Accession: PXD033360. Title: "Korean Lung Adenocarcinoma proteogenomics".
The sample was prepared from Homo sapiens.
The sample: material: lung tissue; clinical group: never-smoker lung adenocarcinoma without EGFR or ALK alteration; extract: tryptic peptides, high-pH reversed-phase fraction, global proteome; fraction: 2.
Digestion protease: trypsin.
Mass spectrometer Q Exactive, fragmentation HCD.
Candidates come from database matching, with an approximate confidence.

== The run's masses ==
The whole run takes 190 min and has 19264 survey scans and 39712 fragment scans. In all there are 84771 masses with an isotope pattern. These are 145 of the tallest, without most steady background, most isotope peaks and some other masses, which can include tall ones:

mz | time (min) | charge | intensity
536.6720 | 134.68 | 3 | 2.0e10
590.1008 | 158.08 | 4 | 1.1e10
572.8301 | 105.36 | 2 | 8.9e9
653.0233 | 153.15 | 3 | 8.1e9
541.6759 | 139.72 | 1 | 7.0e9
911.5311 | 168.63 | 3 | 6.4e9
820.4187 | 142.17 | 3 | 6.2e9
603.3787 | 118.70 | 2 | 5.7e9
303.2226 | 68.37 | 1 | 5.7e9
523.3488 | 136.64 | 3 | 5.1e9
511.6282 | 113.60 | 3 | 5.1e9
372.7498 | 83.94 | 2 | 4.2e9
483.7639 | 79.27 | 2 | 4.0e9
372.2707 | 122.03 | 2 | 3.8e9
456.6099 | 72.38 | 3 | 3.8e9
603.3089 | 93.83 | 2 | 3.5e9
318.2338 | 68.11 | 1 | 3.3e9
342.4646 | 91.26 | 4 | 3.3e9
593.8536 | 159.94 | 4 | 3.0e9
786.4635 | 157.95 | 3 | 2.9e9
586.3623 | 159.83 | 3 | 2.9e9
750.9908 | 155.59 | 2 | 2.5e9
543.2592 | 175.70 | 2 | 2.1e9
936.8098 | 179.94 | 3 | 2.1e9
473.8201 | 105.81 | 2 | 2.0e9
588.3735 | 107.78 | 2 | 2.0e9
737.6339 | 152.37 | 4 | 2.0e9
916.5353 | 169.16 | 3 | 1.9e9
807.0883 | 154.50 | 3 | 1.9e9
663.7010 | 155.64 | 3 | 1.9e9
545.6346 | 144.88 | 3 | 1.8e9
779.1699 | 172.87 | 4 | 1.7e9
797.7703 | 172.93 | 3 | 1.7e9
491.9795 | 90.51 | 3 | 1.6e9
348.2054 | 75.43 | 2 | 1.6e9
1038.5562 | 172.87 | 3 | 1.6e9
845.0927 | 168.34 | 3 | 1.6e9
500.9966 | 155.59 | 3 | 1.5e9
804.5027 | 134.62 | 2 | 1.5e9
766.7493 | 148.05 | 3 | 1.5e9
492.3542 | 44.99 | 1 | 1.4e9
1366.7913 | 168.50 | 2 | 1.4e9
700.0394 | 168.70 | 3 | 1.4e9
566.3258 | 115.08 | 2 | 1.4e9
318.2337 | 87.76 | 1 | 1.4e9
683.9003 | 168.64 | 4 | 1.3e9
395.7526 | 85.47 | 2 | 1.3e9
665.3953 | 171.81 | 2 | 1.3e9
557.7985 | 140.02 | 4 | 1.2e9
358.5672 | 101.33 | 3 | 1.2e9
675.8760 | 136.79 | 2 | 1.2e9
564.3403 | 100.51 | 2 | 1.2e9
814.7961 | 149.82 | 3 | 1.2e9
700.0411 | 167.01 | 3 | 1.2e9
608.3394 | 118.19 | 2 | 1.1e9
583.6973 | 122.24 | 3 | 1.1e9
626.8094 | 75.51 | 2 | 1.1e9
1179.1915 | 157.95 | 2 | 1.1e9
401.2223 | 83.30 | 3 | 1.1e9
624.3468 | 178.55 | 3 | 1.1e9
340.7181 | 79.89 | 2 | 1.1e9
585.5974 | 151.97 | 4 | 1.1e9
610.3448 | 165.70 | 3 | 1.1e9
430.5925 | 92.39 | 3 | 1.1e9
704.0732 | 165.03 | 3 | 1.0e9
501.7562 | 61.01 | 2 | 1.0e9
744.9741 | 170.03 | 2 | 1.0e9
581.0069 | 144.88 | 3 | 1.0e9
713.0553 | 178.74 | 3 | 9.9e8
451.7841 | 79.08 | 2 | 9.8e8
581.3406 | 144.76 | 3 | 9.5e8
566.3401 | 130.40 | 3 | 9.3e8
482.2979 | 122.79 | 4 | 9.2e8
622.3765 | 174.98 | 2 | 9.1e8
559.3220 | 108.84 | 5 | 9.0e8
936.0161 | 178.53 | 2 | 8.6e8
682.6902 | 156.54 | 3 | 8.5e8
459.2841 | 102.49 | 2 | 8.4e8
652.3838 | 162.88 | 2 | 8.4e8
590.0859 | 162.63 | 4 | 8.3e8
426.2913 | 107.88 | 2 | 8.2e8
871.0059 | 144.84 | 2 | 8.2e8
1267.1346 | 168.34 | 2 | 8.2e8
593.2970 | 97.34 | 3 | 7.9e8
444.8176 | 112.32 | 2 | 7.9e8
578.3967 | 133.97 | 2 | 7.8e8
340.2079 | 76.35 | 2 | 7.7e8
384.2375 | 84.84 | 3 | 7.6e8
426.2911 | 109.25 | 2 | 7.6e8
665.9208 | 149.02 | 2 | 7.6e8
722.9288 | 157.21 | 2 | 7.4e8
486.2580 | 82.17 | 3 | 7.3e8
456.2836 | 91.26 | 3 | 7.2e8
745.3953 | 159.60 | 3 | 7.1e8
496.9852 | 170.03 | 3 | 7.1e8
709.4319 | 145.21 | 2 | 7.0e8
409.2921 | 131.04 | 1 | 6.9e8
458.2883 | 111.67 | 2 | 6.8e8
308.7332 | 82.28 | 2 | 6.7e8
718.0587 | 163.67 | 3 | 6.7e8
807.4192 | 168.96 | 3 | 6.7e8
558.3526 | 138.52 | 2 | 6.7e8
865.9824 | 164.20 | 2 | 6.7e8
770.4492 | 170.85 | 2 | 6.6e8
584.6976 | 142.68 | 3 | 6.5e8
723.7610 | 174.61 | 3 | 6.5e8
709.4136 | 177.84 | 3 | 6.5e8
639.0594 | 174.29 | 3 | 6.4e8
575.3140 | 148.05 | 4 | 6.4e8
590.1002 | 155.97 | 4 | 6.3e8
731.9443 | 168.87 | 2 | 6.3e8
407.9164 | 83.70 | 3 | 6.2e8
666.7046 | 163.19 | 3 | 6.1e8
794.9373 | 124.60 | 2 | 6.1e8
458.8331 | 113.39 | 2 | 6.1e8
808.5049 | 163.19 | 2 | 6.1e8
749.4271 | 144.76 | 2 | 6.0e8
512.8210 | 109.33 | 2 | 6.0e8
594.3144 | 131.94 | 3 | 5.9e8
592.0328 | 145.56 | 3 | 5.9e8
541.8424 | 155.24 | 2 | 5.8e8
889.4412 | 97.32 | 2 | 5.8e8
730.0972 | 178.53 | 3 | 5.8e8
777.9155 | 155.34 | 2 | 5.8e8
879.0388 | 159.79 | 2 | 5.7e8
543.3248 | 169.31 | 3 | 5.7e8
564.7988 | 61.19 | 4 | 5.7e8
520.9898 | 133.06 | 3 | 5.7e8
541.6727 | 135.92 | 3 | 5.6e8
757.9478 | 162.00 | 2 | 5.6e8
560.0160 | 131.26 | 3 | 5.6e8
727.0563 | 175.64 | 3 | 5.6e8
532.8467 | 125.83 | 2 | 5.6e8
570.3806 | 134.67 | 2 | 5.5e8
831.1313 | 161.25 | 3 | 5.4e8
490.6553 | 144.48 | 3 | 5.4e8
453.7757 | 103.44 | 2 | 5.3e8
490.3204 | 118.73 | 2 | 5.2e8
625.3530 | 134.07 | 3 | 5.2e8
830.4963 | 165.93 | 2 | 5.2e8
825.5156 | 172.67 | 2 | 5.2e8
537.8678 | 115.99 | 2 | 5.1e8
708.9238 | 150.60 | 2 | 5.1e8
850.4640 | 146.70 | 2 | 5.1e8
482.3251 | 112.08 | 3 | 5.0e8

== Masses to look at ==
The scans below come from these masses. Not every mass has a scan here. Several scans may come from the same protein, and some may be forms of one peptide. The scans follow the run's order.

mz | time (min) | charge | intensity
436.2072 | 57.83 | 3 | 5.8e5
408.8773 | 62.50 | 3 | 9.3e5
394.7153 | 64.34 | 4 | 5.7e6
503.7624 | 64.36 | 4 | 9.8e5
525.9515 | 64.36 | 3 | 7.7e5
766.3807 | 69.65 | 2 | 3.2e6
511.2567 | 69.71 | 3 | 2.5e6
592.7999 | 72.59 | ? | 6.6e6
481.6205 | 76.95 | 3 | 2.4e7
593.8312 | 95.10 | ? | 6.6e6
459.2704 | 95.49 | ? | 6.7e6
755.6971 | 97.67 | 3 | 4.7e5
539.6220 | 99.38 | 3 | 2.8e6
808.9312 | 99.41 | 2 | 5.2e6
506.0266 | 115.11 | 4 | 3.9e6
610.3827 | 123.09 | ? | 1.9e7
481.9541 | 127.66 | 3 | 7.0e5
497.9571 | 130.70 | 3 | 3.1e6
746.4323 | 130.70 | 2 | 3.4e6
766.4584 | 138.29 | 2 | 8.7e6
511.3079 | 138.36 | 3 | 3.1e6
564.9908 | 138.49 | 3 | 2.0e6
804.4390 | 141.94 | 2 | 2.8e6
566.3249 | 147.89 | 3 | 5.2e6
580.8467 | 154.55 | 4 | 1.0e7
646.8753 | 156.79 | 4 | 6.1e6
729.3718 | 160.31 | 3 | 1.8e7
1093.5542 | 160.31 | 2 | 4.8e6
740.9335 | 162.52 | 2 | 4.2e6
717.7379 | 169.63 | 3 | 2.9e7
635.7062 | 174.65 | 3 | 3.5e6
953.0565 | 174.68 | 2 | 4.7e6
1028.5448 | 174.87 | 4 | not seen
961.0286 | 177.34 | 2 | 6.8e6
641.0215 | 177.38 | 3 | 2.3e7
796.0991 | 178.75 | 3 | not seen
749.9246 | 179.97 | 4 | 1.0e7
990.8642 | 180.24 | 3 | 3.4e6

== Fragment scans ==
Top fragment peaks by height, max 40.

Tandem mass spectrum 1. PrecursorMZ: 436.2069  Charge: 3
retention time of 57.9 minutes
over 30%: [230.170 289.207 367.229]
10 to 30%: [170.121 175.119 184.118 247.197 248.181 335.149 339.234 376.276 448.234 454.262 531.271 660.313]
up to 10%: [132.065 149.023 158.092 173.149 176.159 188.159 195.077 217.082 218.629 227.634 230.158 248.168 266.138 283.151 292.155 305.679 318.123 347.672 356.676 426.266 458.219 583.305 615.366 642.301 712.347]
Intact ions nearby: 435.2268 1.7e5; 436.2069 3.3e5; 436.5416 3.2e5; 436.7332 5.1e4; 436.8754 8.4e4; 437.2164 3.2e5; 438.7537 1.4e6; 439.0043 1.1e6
Annotation: cleaved tag (230.170) | b1 (367.229) | y2 (335.149) | b1(2+) (184.118) | y1 (175.119) | b2 (454.262) | y4-CH4SO (531.271) | a1 (339.234) | y3 (448.234) | y5-CH4SO (660.313) | b2(2+) (227.634) | b4(2+) (356.676) | y2-NH3 (318.123) | b2-H2O(2+) (218.629) | b3 (583.305) | y1-NH3 (158.092) | b3(2+) (292.155) | b3-H2O(2+) (283.151) | b4 (712.347) | a2 (426.266) | b4-H2O(2+) (347.672)
ID: (tmt)-HSEEM(ox)IC(cam)R [0.99]

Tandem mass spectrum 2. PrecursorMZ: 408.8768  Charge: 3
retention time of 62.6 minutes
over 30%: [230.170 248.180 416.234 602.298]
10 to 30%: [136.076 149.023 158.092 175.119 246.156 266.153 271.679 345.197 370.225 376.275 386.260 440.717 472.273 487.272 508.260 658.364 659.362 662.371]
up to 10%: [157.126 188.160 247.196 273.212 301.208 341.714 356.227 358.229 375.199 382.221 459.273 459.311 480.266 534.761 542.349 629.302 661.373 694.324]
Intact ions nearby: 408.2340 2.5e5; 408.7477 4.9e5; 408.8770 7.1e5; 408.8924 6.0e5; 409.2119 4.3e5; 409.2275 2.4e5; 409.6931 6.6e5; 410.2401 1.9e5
Annotation: cleaved tag (230.170) | y1 (175.119) | b1 (345.197) | y7(2+) (440.717) | b2 (508.260) | y2 (246.156) | imm Y (136.076) | y1-NH3 (158.092) | y4(2+) (266.153) | y3 (375.199) | a2 (480.266) | y5-NH3 (629.302) | b4 (694.324)
ID: (tmt)-DYADREAR [0.99]

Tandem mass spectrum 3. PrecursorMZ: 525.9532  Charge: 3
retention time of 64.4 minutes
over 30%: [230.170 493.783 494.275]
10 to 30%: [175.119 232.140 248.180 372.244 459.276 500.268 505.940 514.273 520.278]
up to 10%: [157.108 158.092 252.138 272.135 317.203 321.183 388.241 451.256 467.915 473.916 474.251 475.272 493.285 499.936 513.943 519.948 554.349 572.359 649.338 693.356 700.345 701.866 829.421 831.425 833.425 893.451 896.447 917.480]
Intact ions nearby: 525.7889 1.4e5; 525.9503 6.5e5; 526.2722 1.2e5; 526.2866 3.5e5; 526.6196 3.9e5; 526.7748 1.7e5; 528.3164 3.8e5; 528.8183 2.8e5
Annotation: cleaved tag (230.170) | y1 (175.119) | parent-NH3(3+) (520.278) | b3 (459.276) | b2 (372.244) | y2 (232.140) | y4(2+) (252.138) | y1-NH3 (158.092) | parent-H2O(3+) (519.948) | y1-H2O (157.108) | b4 (572.359) | b4-H2O (554.349) | b7 (917.480) | y3 (388.241) | y5-H2O(2+) (321.183)
ID: (tmt)-AASLTEDRDRGR [0.99]

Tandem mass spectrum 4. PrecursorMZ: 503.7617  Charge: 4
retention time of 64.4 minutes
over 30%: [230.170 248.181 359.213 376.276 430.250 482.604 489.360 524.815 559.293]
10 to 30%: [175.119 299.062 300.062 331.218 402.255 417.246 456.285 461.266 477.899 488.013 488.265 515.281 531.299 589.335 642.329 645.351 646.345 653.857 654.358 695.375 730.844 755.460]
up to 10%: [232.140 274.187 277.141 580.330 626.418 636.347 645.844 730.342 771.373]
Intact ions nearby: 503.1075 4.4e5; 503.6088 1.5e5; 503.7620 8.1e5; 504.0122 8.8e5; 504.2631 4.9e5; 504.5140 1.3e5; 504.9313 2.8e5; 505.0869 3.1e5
Annotation: y1 (376.276) | b3 (559.293) | cleaved tag (230.170) | b2 (430.250) | y6(2+) (524.815) | y2 (489.360) | b1 (359.213) | y7(2+) (589.335) | a3 (531.299) | y8(2+) isotope (654.358) | b4-CH4SO (642.329) | a2 (402.255) | y8(2+) (653.857) | y5(2+) (456.285) | a1 (331.218) | y4 (755.460) | y3 (626.418) | b5-CH4SO (771.373) | y7-H2O(2+) (580.330)
ID: (tmt)-EAEM(ox)EEHREHIK(tmt) [0.99]

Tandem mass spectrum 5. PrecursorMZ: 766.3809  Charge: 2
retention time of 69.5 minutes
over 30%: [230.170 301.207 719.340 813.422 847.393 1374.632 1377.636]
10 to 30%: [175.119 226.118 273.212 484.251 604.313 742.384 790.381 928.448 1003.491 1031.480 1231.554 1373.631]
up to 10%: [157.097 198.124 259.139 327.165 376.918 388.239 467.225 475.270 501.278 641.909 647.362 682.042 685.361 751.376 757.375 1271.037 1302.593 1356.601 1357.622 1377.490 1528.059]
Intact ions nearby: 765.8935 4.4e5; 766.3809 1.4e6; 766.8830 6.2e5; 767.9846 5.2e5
Annotation: y8 (813.422) | b5 (719.340) | cleaved tag (230.170) | b1 (301.207) | b7 (847.393) | y1 (175.119) | b9 (1031.480) | y4-NH3 (484.251) | b6 (790.381) | y12 (1231.554) | a1 (273.212) | y9 (928.448) | b4 (604.313) | int PQ (226.118) | y7 (742.384) | a9 (1003.491) | y4 (501.278) | y6 (685.361) | b2 (388.239) | parent-H2O(2+) (757.375) | b3 (475.270) | int PQ-CO (198.124) | int PQT (327.165) | y2-NH3 (259.139)
ID: (tmt)-ASSEDAGPSPQTR [0.99]

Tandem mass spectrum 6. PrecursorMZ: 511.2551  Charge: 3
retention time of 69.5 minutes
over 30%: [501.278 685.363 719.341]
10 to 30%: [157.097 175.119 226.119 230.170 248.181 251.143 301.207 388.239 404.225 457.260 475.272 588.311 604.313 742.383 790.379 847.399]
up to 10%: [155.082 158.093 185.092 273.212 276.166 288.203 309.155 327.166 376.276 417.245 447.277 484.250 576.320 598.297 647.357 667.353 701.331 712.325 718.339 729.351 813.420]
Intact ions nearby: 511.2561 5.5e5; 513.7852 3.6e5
Same neutral mass as scan 5, in a different charge state and at about the same time. Shared peaks include scan 5's b5, b6, b7, y1, y4, y6, y7 and y8.
Annotation: b5 (719.341) | y4 (501.278) | y6 (685.363) | y5 (588.311) | b4 (604.313) | cleaved tag (230.170) | b3 (475.272) | y1 (175.119) | b1 (301.207) | y7 (742.383) | int PS-CO (157.097) | b2 (388.239) | y4(2+) (251.143) | b7 (847.399) | b6 (790.379) | b3-H2O (457.260) | int PQ (226.119) | y3 (404.225) | int PS (185.092) | int GP (155.082) | y2 (276.166) | y4-NH3 (484.250) | a4 (576.320) | a1 (273.212) | b5-H2O (701.331) | y6-H2O (667.353) | int PQT (327.166) | y1-NH3 (158.093) | a3 (447.277) | int PQT-H2O (309.155) | y8 (813.420)
ID: (tmt)-ASSEDAGPSPQTR [0.99]

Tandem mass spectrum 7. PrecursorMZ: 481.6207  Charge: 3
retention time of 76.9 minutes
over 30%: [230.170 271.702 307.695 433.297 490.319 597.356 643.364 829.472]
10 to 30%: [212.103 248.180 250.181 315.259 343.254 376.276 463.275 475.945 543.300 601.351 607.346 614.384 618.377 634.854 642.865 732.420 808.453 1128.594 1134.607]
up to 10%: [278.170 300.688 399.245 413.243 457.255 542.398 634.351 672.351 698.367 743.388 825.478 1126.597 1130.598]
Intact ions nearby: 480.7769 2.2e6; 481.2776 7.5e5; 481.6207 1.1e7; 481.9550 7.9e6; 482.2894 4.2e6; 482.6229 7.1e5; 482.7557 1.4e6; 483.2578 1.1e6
Annotation: b3-NH3 (597.356) | b3(2+) (307.695) | cleaved tag (230.170) | y3 (490.319) | y2 (433.297) | y6 (829.472) | y1 (376.276) | b3 (614.384) | y4-NH3 (601.351) | b1 (343.254) | y4 (618.377) | parent-NH3(3+) (475.945) | b5-NH3 (808.453) | b2(2+) (250.181) | y5 (732.420) | int PN (212.103) | a1 (315.259) | b5(2+) (413.243) | b5 (825.478)
ID: (tmt)-IRDPNQGGK(tmt) [0.99]

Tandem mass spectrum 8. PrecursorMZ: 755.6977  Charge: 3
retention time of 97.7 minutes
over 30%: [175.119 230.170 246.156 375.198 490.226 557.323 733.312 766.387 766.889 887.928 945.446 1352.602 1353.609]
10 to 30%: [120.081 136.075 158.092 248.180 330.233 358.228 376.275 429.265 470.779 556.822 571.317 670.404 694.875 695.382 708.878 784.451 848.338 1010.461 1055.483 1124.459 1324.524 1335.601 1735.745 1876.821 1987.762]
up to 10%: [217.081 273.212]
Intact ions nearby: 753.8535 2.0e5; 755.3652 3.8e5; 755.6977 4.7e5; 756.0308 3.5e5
Annotation: y2 (246.156) | cleaved tag (230.170) | y1 (175.119) | y3 (375.198) | b3 (557.323) | b11(2+) isotope (766.889) | y6 (733.312) | b11(2+) (766.387) | y4 (490.226) | b14(2+) (945.446) | b13(2+) (887.928) | b1 (358.228) | b2 (429.265) | b10(2+) (708.878) | a1 (330.233) | b4 (670.404) | b5 (784.451) | imm F (120.081) | y11 (1324.524) | y7 (848.338) | b6(2+) (470.779) | y1-NH3 (158.092)
ID: (tmt)-QAQLNRAEFEDQDDEAR at M+1 [0.99]

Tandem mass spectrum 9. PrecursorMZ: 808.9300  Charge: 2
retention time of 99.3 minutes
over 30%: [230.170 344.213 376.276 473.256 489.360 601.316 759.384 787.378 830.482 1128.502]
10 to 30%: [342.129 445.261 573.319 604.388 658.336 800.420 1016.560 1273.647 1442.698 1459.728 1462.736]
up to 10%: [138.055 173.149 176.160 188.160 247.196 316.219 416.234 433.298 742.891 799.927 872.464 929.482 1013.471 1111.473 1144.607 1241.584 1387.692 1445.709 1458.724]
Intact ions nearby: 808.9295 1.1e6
Annotation: cleaved tag (230.170) | y2 (489.360) | y5 (830.482) | b5 (787.378) | b8 (1128.502) | b2 (473.256) | y1 (376.276) | a5 (759.384) | b1 (344.213) | b3 (601.316) | b4 (658.336) | a2 (445.261) | y3 (604.388) | parent-NH3(2+) (800.420) | a3 (573.319) | int PED (342.129) | y9 (1273.647) | b7 (1013.471) | y8 (1144.607) | a1 (316.219) | b8-NH3 (1111.473) | b9 (1241.584) | parent-H2O(2+) (799.927)
ID: (tmt)-NEQGEPEDLK(tmt) [0.99]

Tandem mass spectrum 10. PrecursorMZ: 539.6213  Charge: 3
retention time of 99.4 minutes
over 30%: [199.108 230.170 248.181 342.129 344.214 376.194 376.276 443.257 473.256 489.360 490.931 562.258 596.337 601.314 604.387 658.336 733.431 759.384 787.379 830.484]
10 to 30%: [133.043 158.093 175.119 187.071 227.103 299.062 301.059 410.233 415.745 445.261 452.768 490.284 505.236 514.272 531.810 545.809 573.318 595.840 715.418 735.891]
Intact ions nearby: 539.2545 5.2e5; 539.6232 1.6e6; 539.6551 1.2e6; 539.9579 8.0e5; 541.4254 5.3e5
The same neutral mass as scan 9, at another charge and at about the same time. The peaks in common include scan 9's b2, b3, b4, b5, y1, y2, y3 and y5.
Annotation: y1 (376.276) | y3 (604.387) | cleaved tag (230.170) | y2 (489.360) | b5 (787.379) | b4 (658.336) | a5 (759.384) | b2 (473.256) | y4 (733.431) | b3 (601.314) | b1 (344.214) | int EP-CO (199.108) | int PED (342.129) | y5 (830.484) | int EP (227.103) | a2 (445.261) | y4-H2O (715.418) | int GE (187.071) | y5(2+) (415.745) | a3 (573.318)
ID: (tmt)-NEQGEPEDLK(tmt) [0.99]

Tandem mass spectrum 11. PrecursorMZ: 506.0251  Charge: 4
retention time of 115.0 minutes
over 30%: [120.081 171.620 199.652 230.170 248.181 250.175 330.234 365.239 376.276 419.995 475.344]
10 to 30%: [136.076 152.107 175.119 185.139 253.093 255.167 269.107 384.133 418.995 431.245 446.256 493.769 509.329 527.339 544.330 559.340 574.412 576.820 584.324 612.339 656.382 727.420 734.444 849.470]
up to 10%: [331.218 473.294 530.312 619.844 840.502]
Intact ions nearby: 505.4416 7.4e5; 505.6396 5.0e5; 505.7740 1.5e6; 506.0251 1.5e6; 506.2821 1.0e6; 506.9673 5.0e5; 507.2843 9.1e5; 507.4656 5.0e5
Annotation: cleaved tag (230.170) | y1 (376.276) | y2 (475.344) | y5 (849.470) | y4 (734.444) | y6(2+) (493.769) | b4-CH4SO (656.382) | y3 (574.412) | b5-CH4SO (727.420) | b3-CH4SO (527.339) | int MHD (384.133) | b6-CH4SO (840.502)
ID: (tmt)-M(ox)LTEAIMHDC(cam)VVK(tmt) [0.70] / (tmt)-MLTEAIM(ox)HDC(cam)VVK(tmt) [0.20]
Too few site-determining ions to place the modification firmly.

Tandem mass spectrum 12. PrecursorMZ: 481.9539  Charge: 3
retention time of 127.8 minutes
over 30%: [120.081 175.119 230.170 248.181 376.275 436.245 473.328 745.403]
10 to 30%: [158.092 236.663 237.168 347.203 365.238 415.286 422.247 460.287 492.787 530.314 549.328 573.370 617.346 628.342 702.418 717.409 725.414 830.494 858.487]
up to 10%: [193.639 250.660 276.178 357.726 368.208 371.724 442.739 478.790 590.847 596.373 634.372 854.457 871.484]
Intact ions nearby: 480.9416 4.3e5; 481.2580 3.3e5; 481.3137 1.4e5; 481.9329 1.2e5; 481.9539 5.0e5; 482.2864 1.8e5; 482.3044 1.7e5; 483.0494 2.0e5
Annotation: cleaved tag (230.170) | y1 (175.119) | b5(2+) (436.245) | y4 (460.287) | y1-NH3 (158.092) | y6 (702.418) | y3 (347.203) | y5 (573.370) | b7(2+) (549.328) | b6(2+) (492.787) | b4-NH3 (725.414) | b3-NH3 (596.373) | b8-H2O(2+) (590.847) | b5-NH3 (854.457) | b4(2+) (371.724) | b5 (871.484) | b2(2+) (250.660) | b1(2+) (193.639)
ID: (tmt)-RNIEEILTAR [0.98]

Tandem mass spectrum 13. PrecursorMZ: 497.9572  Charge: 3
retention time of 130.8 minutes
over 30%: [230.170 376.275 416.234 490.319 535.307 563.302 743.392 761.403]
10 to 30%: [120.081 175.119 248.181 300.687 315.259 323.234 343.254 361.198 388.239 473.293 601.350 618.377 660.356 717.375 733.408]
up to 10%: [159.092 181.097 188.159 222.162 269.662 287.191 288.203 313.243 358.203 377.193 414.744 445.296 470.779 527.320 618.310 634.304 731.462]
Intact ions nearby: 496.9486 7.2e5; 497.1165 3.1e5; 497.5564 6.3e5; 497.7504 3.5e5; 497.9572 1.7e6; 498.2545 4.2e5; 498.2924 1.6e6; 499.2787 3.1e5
Annotation: b3 (563.302) | cleaved tag (230.170) | b2 (416.234) | y2 (490.319) | y1 (376.275) | b5-H2O (743.392) | a3 (535.307) | b5 (761.403) | y3 (618.377) | y3-NH3 (601.350) | a2 (388.239) | imm F (120.081) | a5 (733.408) | y2-NH3 (473.293) | b4 (660.356) | b1 (287.191) | y4 (731.462)
ID: (tmt)-GEFPTLQNK(tmt) [0.99]

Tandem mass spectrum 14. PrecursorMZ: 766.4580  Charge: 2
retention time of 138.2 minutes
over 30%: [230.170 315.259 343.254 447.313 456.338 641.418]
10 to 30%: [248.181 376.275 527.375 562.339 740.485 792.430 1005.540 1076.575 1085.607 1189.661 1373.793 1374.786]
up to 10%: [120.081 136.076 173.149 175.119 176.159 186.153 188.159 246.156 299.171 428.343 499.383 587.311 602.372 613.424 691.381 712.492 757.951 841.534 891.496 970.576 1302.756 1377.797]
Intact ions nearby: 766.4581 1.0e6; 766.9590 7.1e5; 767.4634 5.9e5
Annotation: cleaved tag (230.170) | y2 (447.313) | b1 (343.254) | b4 (641.418) | a1 (315.259) | b2 (456.338) | y1 (376.275) | b3 (527.375) | y5 (792.430) | y9 (1189.661) | b8 (1085.607) | y8 (1076.575) | b5 (740.485) | y7 (1005.540) | y3 (562.339) | parent-NH3(2+) (757.951) | y4 (691.381) | y6 (891.496) | a2 (428.343) | b6 (841.534) | b7 (970.576) | a5 (712.492) | int LAN (299.171) | a4 (613.424) | a3 (499.383)
ID: (tmt)-ILANVTEDAK(tmt) [0.99]

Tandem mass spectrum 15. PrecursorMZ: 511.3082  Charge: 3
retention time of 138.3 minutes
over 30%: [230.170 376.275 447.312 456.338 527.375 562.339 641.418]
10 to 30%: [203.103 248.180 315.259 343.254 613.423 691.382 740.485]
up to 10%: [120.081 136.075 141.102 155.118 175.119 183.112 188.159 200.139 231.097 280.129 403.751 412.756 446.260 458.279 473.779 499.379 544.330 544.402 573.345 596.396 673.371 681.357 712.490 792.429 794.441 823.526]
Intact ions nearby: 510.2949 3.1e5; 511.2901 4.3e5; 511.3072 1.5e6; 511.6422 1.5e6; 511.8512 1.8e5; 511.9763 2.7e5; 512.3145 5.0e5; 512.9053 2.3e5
The same neutral mass as scan 14, at another charge and at about the same time. Recurring here: scan 14's b3, b4, b5, y1, y2, y3, y4 and y5.
Annotation: b4 (641.418) | cleaved tag (230.170) | y2 (447.312) | b3 (527.375) | b2 (456.338) | y1 (376.275) | y3 (562.339) | b1 (343.254) | y4 (691.382) | a4 (613.423) | a1 (315.259) | b5 (740.485) | int TE-CO (203.103) | y5 (792.429) | a5 (712.490) | int TE (231.097) | y4-H2O (673.371) | b6-H2O (823.526) | a3 (499.379) | y3-H2O (544.330)
ID: (tmt)-ILANVTEDAK(tmt) [0.99]

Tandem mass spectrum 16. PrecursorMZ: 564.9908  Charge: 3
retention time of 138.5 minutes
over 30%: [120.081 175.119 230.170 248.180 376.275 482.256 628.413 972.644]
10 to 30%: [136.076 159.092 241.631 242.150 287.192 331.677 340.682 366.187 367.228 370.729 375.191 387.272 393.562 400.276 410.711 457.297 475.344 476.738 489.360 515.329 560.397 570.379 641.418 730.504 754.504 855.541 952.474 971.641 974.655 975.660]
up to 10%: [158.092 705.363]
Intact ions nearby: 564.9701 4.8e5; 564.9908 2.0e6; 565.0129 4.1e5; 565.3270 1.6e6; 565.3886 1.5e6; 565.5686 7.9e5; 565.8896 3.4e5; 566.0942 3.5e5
Annotation: cleaved tag (230.170) | b2 (482.256) | y1 (175.119) | y5 (628.413) | b1 (367.228) | y4 (515.329) | b5-H2O(2+) (375.191) | b2(2+) (241.631) | b7(2+) (476.738) | b4-H2O(2+) (331.677) | y7 (855.541) | y3 (387.272) | b6-H2O(2+) (410.711) | b7 (952.474) | b4(2+) (340.682) | y1-NH3 (158.092)
ID: (tmt)-HDPTSANLLQLVR [0.99]

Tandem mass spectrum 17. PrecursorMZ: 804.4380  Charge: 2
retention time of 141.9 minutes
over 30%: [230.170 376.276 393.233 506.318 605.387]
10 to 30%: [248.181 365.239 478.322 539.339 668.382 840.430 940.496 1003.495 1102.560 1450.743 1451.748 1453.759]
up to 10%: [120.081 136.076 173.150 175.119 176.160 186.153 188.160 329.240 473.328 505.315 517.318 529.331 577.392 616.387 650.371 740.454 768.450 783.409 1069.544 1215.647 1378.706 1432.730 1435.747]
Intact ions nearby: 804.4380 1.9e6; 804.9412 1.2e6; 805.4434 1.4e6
Annotation: cleaved tag (230.170) | b1 (393.233) | b2 (506.318) | b3 (605.387) | y1 (376.276) | y6 (1003.495) | y3 (668.382) | a1 (365.239) | y5 (840.430) | y2 (539.339) | b6 (940.496) | y7 (1102.560) | a2 (478.322) | y8 (1215.647) | b7 (1069.544) | imm Y (136.076) | a3 (577.392) | b4 (768.450) | y3-H2O (650.371) | y4 (783.409) | a4 (740.454)
ID: (tmt)-YLVYGDEYK(tmt) [0.99]

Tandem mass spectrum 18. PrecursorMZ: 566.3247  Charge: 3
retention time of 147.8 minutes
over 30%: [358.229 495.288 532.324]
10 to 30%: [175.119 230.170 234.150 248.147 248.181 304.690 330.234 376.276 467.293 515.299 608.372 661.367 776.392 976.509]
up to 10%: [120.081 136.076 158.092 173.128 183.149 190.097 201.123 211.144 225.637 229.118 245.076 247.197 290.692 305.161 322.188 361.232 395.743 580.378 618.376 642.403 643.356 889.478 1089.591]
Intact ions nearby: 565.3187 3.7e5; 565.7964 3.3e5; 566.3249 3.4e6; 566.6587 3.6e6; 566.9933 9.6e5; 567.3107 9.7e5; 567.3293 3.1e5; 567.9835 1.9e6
Annotation: b2 (495.288) | b1 (358.229) | y4 (532.324) | b2(2+) (248.147) | y5 (661.367) | a2 (467.293) | cleaved tag (230.170) | y1 (175.119) | b3(2+) (304.690) | b3 (608.372) | y8 (976.509) | y4-NH3 (515.299) | y6 (776.392) | a1 (330.234) | imm F (120.081) | y2-NH3 (305.161) | b5-H2O(2+) (395.743) | int LS-CO (173.128) | int PL (211.144) | y5-H2O (643.356) | int PL-CO (183.149) | a3 (580.378) | y2 (322.188) | y9 (1089.591) | int LS (201.123) | y1-NH3 (158.092) | y7 (889.478) | b4(2+) (361.232) | int DE (245.076) | int ID (229.118)
ID: (tmt)-QHLLSIDEPLFR [0.99]

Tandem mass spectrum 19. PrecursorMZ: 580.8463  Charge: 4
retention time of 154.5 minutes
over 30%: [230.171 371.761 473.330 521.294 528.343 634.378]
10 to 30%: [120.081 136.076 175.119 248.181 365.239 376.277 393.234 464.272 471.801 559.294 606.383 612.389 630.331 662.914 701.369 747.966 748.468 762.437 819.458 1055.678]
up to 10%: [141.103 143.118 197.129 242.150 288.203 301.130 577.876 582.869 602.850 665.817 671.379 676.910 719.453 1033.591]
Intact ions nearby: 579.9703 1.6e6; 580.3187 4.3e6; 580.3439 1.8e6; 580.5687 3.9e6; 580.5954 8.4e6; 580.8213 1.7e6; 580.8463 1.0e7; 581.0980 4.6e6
Annotation: b3 (521.294) | b4 (634.378) | cleaved tag (230.171) | y4(2+) (371.761) | y2 (473.330) | y7(2+) (528.343) | b2 (464.272) | y9-H2O(2+) (612.389) | a4 (606.383) | b6 (819.458) | y6(2+) (471.801) | y1 (376.277) | b1 (393.234) | b5 (762.437) | imm Y (136.076) | a1 (365.239) | y7 (1055.678) | y8(2+) (577.876) | int LQ (242.150)
ID: (tmt)-YAGLQGLM(ox)SVLAEIRPK(tmt) [0.90]

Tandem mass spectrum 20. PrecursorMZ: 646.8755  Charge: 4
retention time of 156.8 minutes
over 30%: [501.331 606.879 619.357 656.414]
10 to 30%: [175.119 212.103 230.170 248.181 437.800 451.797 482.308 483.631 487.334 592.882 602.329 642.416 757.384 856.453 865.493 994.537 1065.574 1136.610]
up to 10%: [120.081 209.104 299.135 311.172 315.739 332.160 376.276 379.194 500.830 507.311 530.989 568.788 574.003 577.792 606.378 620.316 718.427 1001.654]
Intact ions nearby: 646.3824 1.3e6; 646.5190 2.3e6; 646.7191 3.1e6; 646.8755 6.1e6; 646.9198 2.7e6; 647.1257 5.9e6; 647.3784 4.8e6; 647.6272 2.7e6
Annotation: b7(2+) (606.879) | b5(2+) (501.331) | b8(2+) (656.414) | y5 (619.357) | b4(2+) (451.797) | y9 (1065.574) | y10 (1136.610) | y1 (175.119) | int PN (212.103) | cleaved tag (230.170) | y7 (865.493) | b9(3+) (483.631) | y5-NH3 (602.329) | y8 (994.537) | imm F (120.081) | b5 (1001.654) | b12(3+) (574.003) | b10(3+) (507.311) | b11(3+) (530.989) | int PSF (332.160) | int VPN (311.172) | int HA (209.104) | y6 (718.427)
ID: (tmt)-AK(tmt)PFVPNVHAAEFVPSFLR [0.99]

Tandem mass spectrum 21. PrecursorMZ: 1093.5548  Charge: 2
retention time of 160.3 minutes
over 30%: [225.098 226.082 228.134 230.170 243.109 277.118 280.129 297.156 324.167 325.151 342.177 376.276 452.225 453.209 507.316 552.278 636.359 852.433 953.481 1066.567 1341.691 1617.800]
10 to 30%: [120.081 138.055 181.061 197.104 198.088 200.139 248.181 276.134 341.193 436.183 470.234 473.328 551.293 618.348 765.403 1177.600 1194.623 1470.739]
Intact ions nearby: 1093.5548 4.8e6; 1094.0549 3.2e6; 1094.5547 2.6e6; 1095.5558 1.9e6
Annotation: b3 (342.177) | y6 (953.481) | b3-NH3 (325.151) | y1 (376.276) | y2 (507.316) | cleaved tag (230.170) | b2 (243.109) | b4-NH3 (453.209) | y5 (852.433) | y7 (1066.567) | int VQ (228.134) | b2-H2O (225.098) | b4-H2O (452.225) | y3 (636.359) | b5-NH3 (552.278) | y9 (1341.691) | b2-NH3 (226.082) | int FE (277.118) | b3-H2O (324.167) | y11 (1617.800) | y10 (1470.739) | y4 (765.403) | imm F (120.081) | y8 (1194.623) | y8-NH3 (1177.600) | b4 (470.234) | int FQ (276.134) | int VQ-CO (200.139) | b5-H2O (551.293) | y3-H2O (618.348)
ID: QNVQVFEFQLTSEEMK(tmt) [0.99]

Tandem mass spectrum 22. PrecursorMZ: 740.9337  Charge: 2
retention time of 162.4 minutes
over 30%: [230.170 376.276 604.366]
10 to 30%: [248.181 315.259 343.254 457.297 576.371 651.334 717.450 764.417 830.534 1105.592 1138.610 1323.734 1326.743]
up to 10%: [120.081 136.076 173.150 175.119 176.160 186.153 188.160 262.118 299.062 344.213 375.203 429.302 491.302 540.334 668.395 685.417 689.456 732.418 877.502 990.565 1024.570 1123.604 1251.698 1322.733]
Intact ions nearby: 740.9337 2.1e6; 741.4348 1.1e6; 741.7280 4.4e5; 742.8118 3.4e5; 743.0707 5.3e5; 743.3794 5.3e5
Annotation: cleaved tag (230.170) | y1 (376.276) | b3 (604.366) | b2 (457.297) | b4 (717.450) | b1 (343.254) | a3 (576.371) | y4 (764.417) | y3 (651.334) | a1 (315.259) | b5 (830.534) | b7 (1105.592) | y7 (1138.610) | y5 (877.502) | y2 (491.302) | a4 (689.456) | imm F (120.081) | y6 (1024.570) | int NFI (375.203) | a2 (429.302) | int NF (262.118) | parent-NH3(2+) (732.418) | b6 (990.565)
ID: (tmt)-LNFILC(cam)DK(tmt) [0.99]

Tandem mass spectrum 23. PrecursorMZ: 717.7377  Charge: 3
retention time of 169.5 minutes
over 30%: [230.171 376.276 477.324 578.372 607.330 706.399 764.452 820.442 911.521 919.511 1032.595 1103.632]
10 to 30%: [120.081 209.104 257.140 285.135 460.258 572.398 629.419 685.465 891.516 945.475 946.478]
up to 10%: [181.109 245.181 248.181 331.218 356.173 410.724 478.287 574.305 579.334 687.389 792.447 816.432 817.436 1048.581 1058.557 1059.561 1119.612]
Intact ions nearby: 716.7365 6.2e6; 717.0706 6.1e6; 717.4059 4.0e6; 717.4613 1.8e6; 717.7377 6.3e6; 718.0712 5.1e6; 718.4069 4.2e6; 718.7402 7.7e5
Annotation: b5 (820.442) | b6 (919.511) | y4 (764.452) | y3 (578.372) | b3 (607.330) | y1 (376.276) | cleaved tag (230.171) | b8 (1103.632) | b7 (1032.595) | y5 (911.521) | b4 (706.399) | y2 (477.324) | imm F (120.081) | int HF-CO (257.140) | int HF (285.135) | int AH (209.104) | a6 (891.516) | y6 (1048.581) | b2 (478.287) | b1 (331.218) | a5 (792.447) | int AH-CO (181.109) | int AHF (356.173) | a3 (579.334) | y7 (1119.612)
ID: (tmt)-TFEVNVLAHFWTTK(tmt) [0.99]
Probable second peptide in the scan: (tmt)-SEQLEELFSQVGPVK(tmt)/3 at m/z 716.74, with y3 (572.398) | b3 (574.305) | y4 (629.419) | b4 (687.389) | b5 (816.432) | b6 (945.475) | b7 (1058.557)

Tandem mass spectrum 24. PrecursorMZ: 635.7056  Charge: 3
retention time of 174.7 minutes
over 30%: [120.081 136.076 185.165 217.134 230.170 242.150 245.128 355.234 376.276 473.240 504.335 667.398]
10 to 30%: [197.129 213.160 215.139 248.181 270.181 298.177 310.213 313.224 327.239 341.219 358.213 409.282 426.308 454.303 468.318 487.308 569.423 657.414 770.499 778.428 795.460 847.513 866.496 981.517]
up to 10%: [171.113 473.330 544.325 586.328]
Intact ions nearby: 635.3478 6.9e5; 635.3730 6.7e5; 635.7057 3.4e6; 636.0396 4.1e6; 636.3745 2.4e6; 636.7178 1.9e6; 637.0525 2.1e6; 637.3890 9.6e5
Annotation: y1 (376.276) | y2 (504.335) | y3 (667.398) | cleaved tag (230.170) | int LGA (242.150) | int PF-CO (217.134) | imm Y (136.076) | int PF (245.128) | int PFLD (473.240) | a2 (185.165) | int LGAL (355.234) | imm F (120.081) | y2-NH3 (487.308) | b4 (341.219) | b3 (270.181) | int LPF (358.213) | b5 (454.303) | b2 (213.160) | y4-NH3 (778.428) | y5 (866.496) | y4 (795.460) | y6 (981.517) | a4 (313.224) | a5 (426.308) | int LG (171.113)
ID: VLGALLPFLDAQYQK(tmt) [0.99]

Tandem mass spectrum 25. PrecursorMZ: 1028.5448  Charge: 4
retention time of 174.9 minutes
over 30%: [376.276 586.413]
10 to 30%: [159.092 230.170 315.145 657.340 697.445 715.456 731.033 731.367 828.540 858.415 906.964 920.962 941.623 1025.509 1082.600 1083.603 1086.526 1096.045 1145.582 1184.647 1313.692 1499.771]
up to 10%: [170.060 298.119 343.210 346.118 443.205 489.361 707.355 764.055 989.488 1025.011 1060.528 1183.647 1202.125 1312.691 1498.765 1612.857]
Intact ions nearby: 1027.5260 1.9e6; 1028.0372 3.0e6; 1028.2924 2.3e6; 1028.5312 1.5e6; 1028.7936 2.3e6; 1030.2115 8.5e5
Annotation: y3 (586.413) | y1 (376.276) | y4 (715.456) | y5 (828.540) | cleaved tag (230.170) | b7 (858.415) | b5 (657.340) | b9 (1086.526) | y4-H2O (697.445) | y6 (941.623) | int C(cam)GQ (346.118) | y2 (489.361)
ID: (tmt)-AGPSDSNLDGTVTEM(ox)AIHAAAVLLC(cam)GQNELLEPLK(tmt) at M+2 [0.85]

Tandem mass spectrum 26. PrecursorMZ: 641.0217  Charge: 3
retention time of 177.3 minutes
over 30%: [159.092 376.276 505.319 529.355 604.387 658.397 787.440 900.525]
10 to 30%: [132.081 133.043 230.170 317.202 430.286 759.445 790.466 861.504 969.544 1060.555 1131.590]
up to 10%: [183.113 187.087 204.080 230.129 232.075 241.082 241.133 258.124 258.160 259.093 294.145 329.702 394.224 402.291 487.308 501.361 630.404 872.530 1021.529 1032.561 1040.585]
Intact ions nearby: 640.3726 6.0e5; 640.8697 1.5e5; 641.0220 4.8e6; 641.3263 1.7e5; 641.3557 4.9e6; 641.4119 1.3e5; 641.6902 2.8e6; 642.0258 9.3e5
Annotation: b5 (787.440) | y2 (505.319) | y3 (604.387) | imm W (159.092) | b4 (658.397) | y1 (376.276) | b3 (529.355) | b6 (900.525) | cleaved tag (230.170) | y4 (790.466) | b2 (430.286) | b1 (317.202) | b7 (1060.555) | a5 (759.445) | imm C(cam) (133.043) | b8 (1131.590) | y5 (861.504) | y2-H2O (487.308) | a2 (402.291) | int AW (258.124) | a7 (1032.561) | a4 (630.404) | int AW-CO (230.129) | int C(cam)A (232.075) | a3 (501.361) | a6 (872.530) | y6 (1021.529) | int EE (259.093) | int C(cam)A-CO (204.080) | int EE-H2O (241.082)
ID: (tmt)-SIVEELC(cam)AWVEK(tmt) [0.99]

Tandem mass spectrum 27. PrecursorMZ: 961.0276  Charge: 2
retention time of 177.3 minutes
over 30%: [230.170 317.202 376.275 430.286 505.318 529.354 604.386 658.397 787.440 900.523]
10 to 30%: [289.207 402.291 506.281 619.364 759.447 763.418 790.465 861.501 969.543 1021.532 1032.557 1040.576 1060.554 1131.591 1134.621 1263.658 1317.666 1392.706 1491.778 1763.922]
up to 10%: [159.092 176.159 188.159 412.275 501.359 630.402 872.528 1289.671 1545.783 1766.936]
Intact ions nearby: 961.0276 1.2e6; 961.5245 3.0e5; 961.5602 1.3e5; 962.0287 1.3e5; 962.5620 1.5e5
The same neutral mass as scan 26, in a different charge state and at about the same time. Shared peaks include that scan's b7, b8, y1, y2, y3, y4, y5 and y6.
Annotation: cleaved tag (230.170) | b1 (317.202) | y1 (376.275) | b5 (787.440) | b2 (430.286) | y2 (505.318) | b4 (658.397) | b3 (529.354) | y3 (604.386) | b6 (900.523) | b7 (1060.554) | b8 (1131.591) | a2 (402.291) | y4 (790.465) | y6 (1021.532) | y5 (861.501) | a5 (759.447) | y7 (1134.621) | a1 (289.207) | y10 (1491.778) | a7 (1032.557) | y9 (1392.706) | b9 (1317.666) | y8 (1263.658) | a9 (1289.671) | imm W (159.092) | a4 (630.402) | a3 (501.359) | b11 (1545.783) | a6 (872.528) | b2-H2O (412.275)
ID: (tmt)-SIVEELC(cam)AWVEK(tmt) [0.99]

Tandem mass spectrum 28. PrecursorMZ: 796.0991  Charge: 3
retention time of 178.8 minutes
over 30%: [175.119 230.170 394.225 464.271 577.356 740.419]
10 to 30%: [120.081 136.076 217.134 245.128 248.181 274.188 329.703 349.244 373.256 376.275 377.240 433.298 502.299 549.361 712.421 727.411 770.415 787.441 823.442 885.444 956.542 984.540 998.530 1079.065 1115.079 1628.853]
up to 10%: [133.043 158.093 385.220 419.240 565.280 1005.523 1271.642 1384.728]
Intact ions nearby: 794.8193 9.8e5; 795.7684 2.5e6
Annotation: b4 (740.419) | cleaved tag (230.170) | b3 (577.356) | y1 (175.119) | y6(2+) (394.225) | b2 (464.271) | imm Y (136.076) | b6 (984.540) | imm F (120.081) | int PF-CO (217.134) | int PF (245.128) | b1 (377.240) | y6 (787.441) | a4 (712.421) | y5(2+) (329.703) | y13(2+) (823.442) | y3 (373.256) | y4 (502.299) | a1 (349.244) | a3 (549.361) | y13-NH3 (1628.853) | y6-NH3 (770.415) | y7-NH3 (885.444) | y8-NH3 (998.530) | y2 (274.188) | a6 (956.542) | imm C(cam) (133.043) | y10-NH3 (1271.642) | y1-NH3 (158.093) | y11-NH3 (1384.728) | y6-H2O(2+) (385.220)
ID: (tmt)-FSLYPFLC(cam)LLDEREVVR at M+1 [0.99]

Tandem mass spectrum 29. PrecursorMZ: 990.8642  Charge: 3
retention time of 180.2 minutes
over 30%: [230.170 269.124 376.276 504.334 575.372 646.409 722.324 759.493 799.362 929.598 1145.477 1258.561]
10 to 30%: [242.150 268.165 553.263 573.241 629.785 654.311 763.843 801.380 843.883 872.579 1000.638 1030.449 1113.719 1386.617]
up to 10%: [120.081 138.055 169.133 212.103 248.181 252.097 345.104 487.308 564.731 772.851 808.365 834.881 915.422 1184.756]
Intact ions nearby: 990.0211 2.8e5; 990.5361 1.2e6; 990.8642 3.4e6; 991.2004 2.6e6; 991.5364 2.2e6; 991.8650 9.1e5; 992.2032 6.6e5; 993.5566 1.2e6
Annotation: no assignments
ID: no confident match

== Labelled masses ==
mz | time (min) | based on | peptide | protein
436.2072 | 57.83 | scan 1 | (tmt)-HSEEM(ox)IC(cam)R | RNF213
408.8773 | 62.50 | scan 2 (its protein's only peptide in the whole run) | (tmt)-DYADREAR | FN3K (rests on one peptide)
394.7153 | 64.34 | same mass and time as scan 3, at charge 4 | (tmt)-AASLTEDRDRGR | EIF4G1
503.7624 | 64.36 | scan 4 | (tmt)-EAEM(ox)EEHREHIK(tmt) | EIF4G1
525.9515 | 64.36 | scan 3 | (tmt)-AASLTEDRDRGR | EIF4G1
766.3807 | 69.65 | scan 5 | (tmt)-ASSEDAGPSPQTR | KIAA1217
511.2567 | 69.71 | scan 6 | (tmt)-ASSEDAGPSPQTR | KIAA1217
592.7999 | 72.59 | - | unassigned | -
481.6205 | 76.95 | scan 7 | (tmt)-IRDPNQGGK(tmt) | EIF4G1 (or a close relative)
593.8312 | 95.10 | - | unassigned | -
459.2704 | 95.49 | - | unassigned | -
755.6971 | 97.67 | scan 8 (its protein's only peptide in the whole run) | (tmt)-QAQLNRAEFEDQDDEAR at M+1 | BMS1 (rests on one peptide)
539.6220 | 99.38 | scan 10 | (tmt)-NEQGEPEDLK(tmt) | RNF213
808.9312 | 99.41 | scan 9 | (tmt)-NEQGEPEDLK(tmt) | RNF213
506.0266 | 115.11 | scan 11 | (tmt)-M(ox)LTEAIMHDC(cam)VVK(tmt) (site uncertain) | EIF4G1 (or a close relative)
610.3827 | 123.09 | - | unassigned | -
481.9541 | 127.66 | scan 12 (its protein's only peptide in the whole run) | (tmt)-RNIEEILTAR | DNLZ (rests on one peptide)
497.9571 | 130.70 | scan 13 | (tmt)-GEFPTLQNK(tmt) | KIAA1217
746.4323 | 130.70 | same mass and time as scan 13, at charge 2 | (tmt)-GEFPTLQNK(tmt) | KIAA1217
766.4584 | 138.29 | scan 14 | (tmt)-ILANVTEDAK(tmt) | RNF213
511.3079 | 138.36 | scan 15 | (tmt)-ILANVTEDAK(tmt) | RNF213
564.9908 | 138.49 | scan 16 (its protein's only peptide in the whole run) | (tmt)-HDPTSANLLQLVR | PRKD2 (rests on one peptide)
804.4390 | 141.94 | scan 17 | (tmt)-YLVYGDEYK(tmt) | RNF213
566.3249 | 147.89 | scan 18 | (tmt)-QHLLSIDEPLFR | RNF213
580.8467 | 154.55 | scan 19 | (tmt)-YAGLQGLM(ox)SVLAEIRPK(tmt) | AGL
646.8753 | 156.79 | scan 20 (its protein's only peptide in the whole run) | (tmt)-AK(tmt)PFVPNVHAAEFVPSFLR | GSPT1 (or a close relative) (rests on one peptide)
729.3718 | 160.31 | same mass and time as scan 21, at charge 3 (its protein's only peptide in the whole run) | QNVQVFEFQLTSEEMK(tmt) | AKR1C1 (or a close relative) (rests on one peptide)
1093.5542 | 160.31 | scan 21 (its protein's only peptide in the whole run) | QNVQVFEFQLTSEEMK(tmt) | AKR1C1 (or a close relative) (rests on one peptide)
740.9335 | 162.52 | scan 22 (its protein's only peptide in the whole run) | (tmt)-LNFILC(cam)DK(tmt) | HUS1 (rests on one peptide)
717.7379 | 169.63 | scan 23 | (tmt)-TFEVNVLAHFWTTK(tmt) | HSD17B11
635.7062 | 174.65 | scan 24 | VLGALLPFLDAQYQK(tmt) | RNF213
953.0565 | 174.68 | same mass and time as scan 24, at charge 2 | VLGALLPFLDAQYQK(tmt) | RNF213
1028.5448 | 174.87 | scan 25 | (tmt)-AGPSDSNLDGTVTEM(ox)AIHAAAVLLC(cam)GQNELLEPLK(tmt) at M+2 | RNF213
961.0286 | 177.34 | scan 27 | (tmt)-SIVEELC(cam)AWVEK(tmt) | RNF213
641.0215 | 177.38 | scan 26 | (tmt)-SIVEELC(cam)AWVEK(tmt) | RNF213
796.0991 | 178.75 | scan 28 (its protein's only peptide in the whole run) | (tmt)-FSLYPFLC(cam)LLDEREVVR at M+1 | POLRMT (rests on one peptide)
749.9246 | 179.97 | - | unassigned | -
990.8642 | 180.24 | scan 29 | unassigned | -

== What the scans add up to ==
- Scans 1, 9, 10, 14, 15, 17, 18, 24, 25, 26 and 27: 8 peptides of E3 ubiquitin-protein ligase RNF213 (RNF213, Q63HN8). These scans cover residues 331-340, 748-759, 1070-1079, 2035-2049, 2530-2537, 3186-3197, 4327-4335 and 4432-4466 of its 5207 residues.
- Scans 3, 4, 7 and 11: 4 peptides of Eukaryotic translation initiation factor 4 gamma 1 (EIF4G1, Q04637). These scans cover residues 182-190, 910-922, 1008-1019 and 1207-1218 of its 1599 residues. 2 of the peptides could also come from a close relative.
- Scans 5, 6 and 13: 2 peptides of Sickle tail protein homolog (KIAA1217, Q5T5P2). These scans cover residues 770-778 and 1083-1095 of its 1943 residues.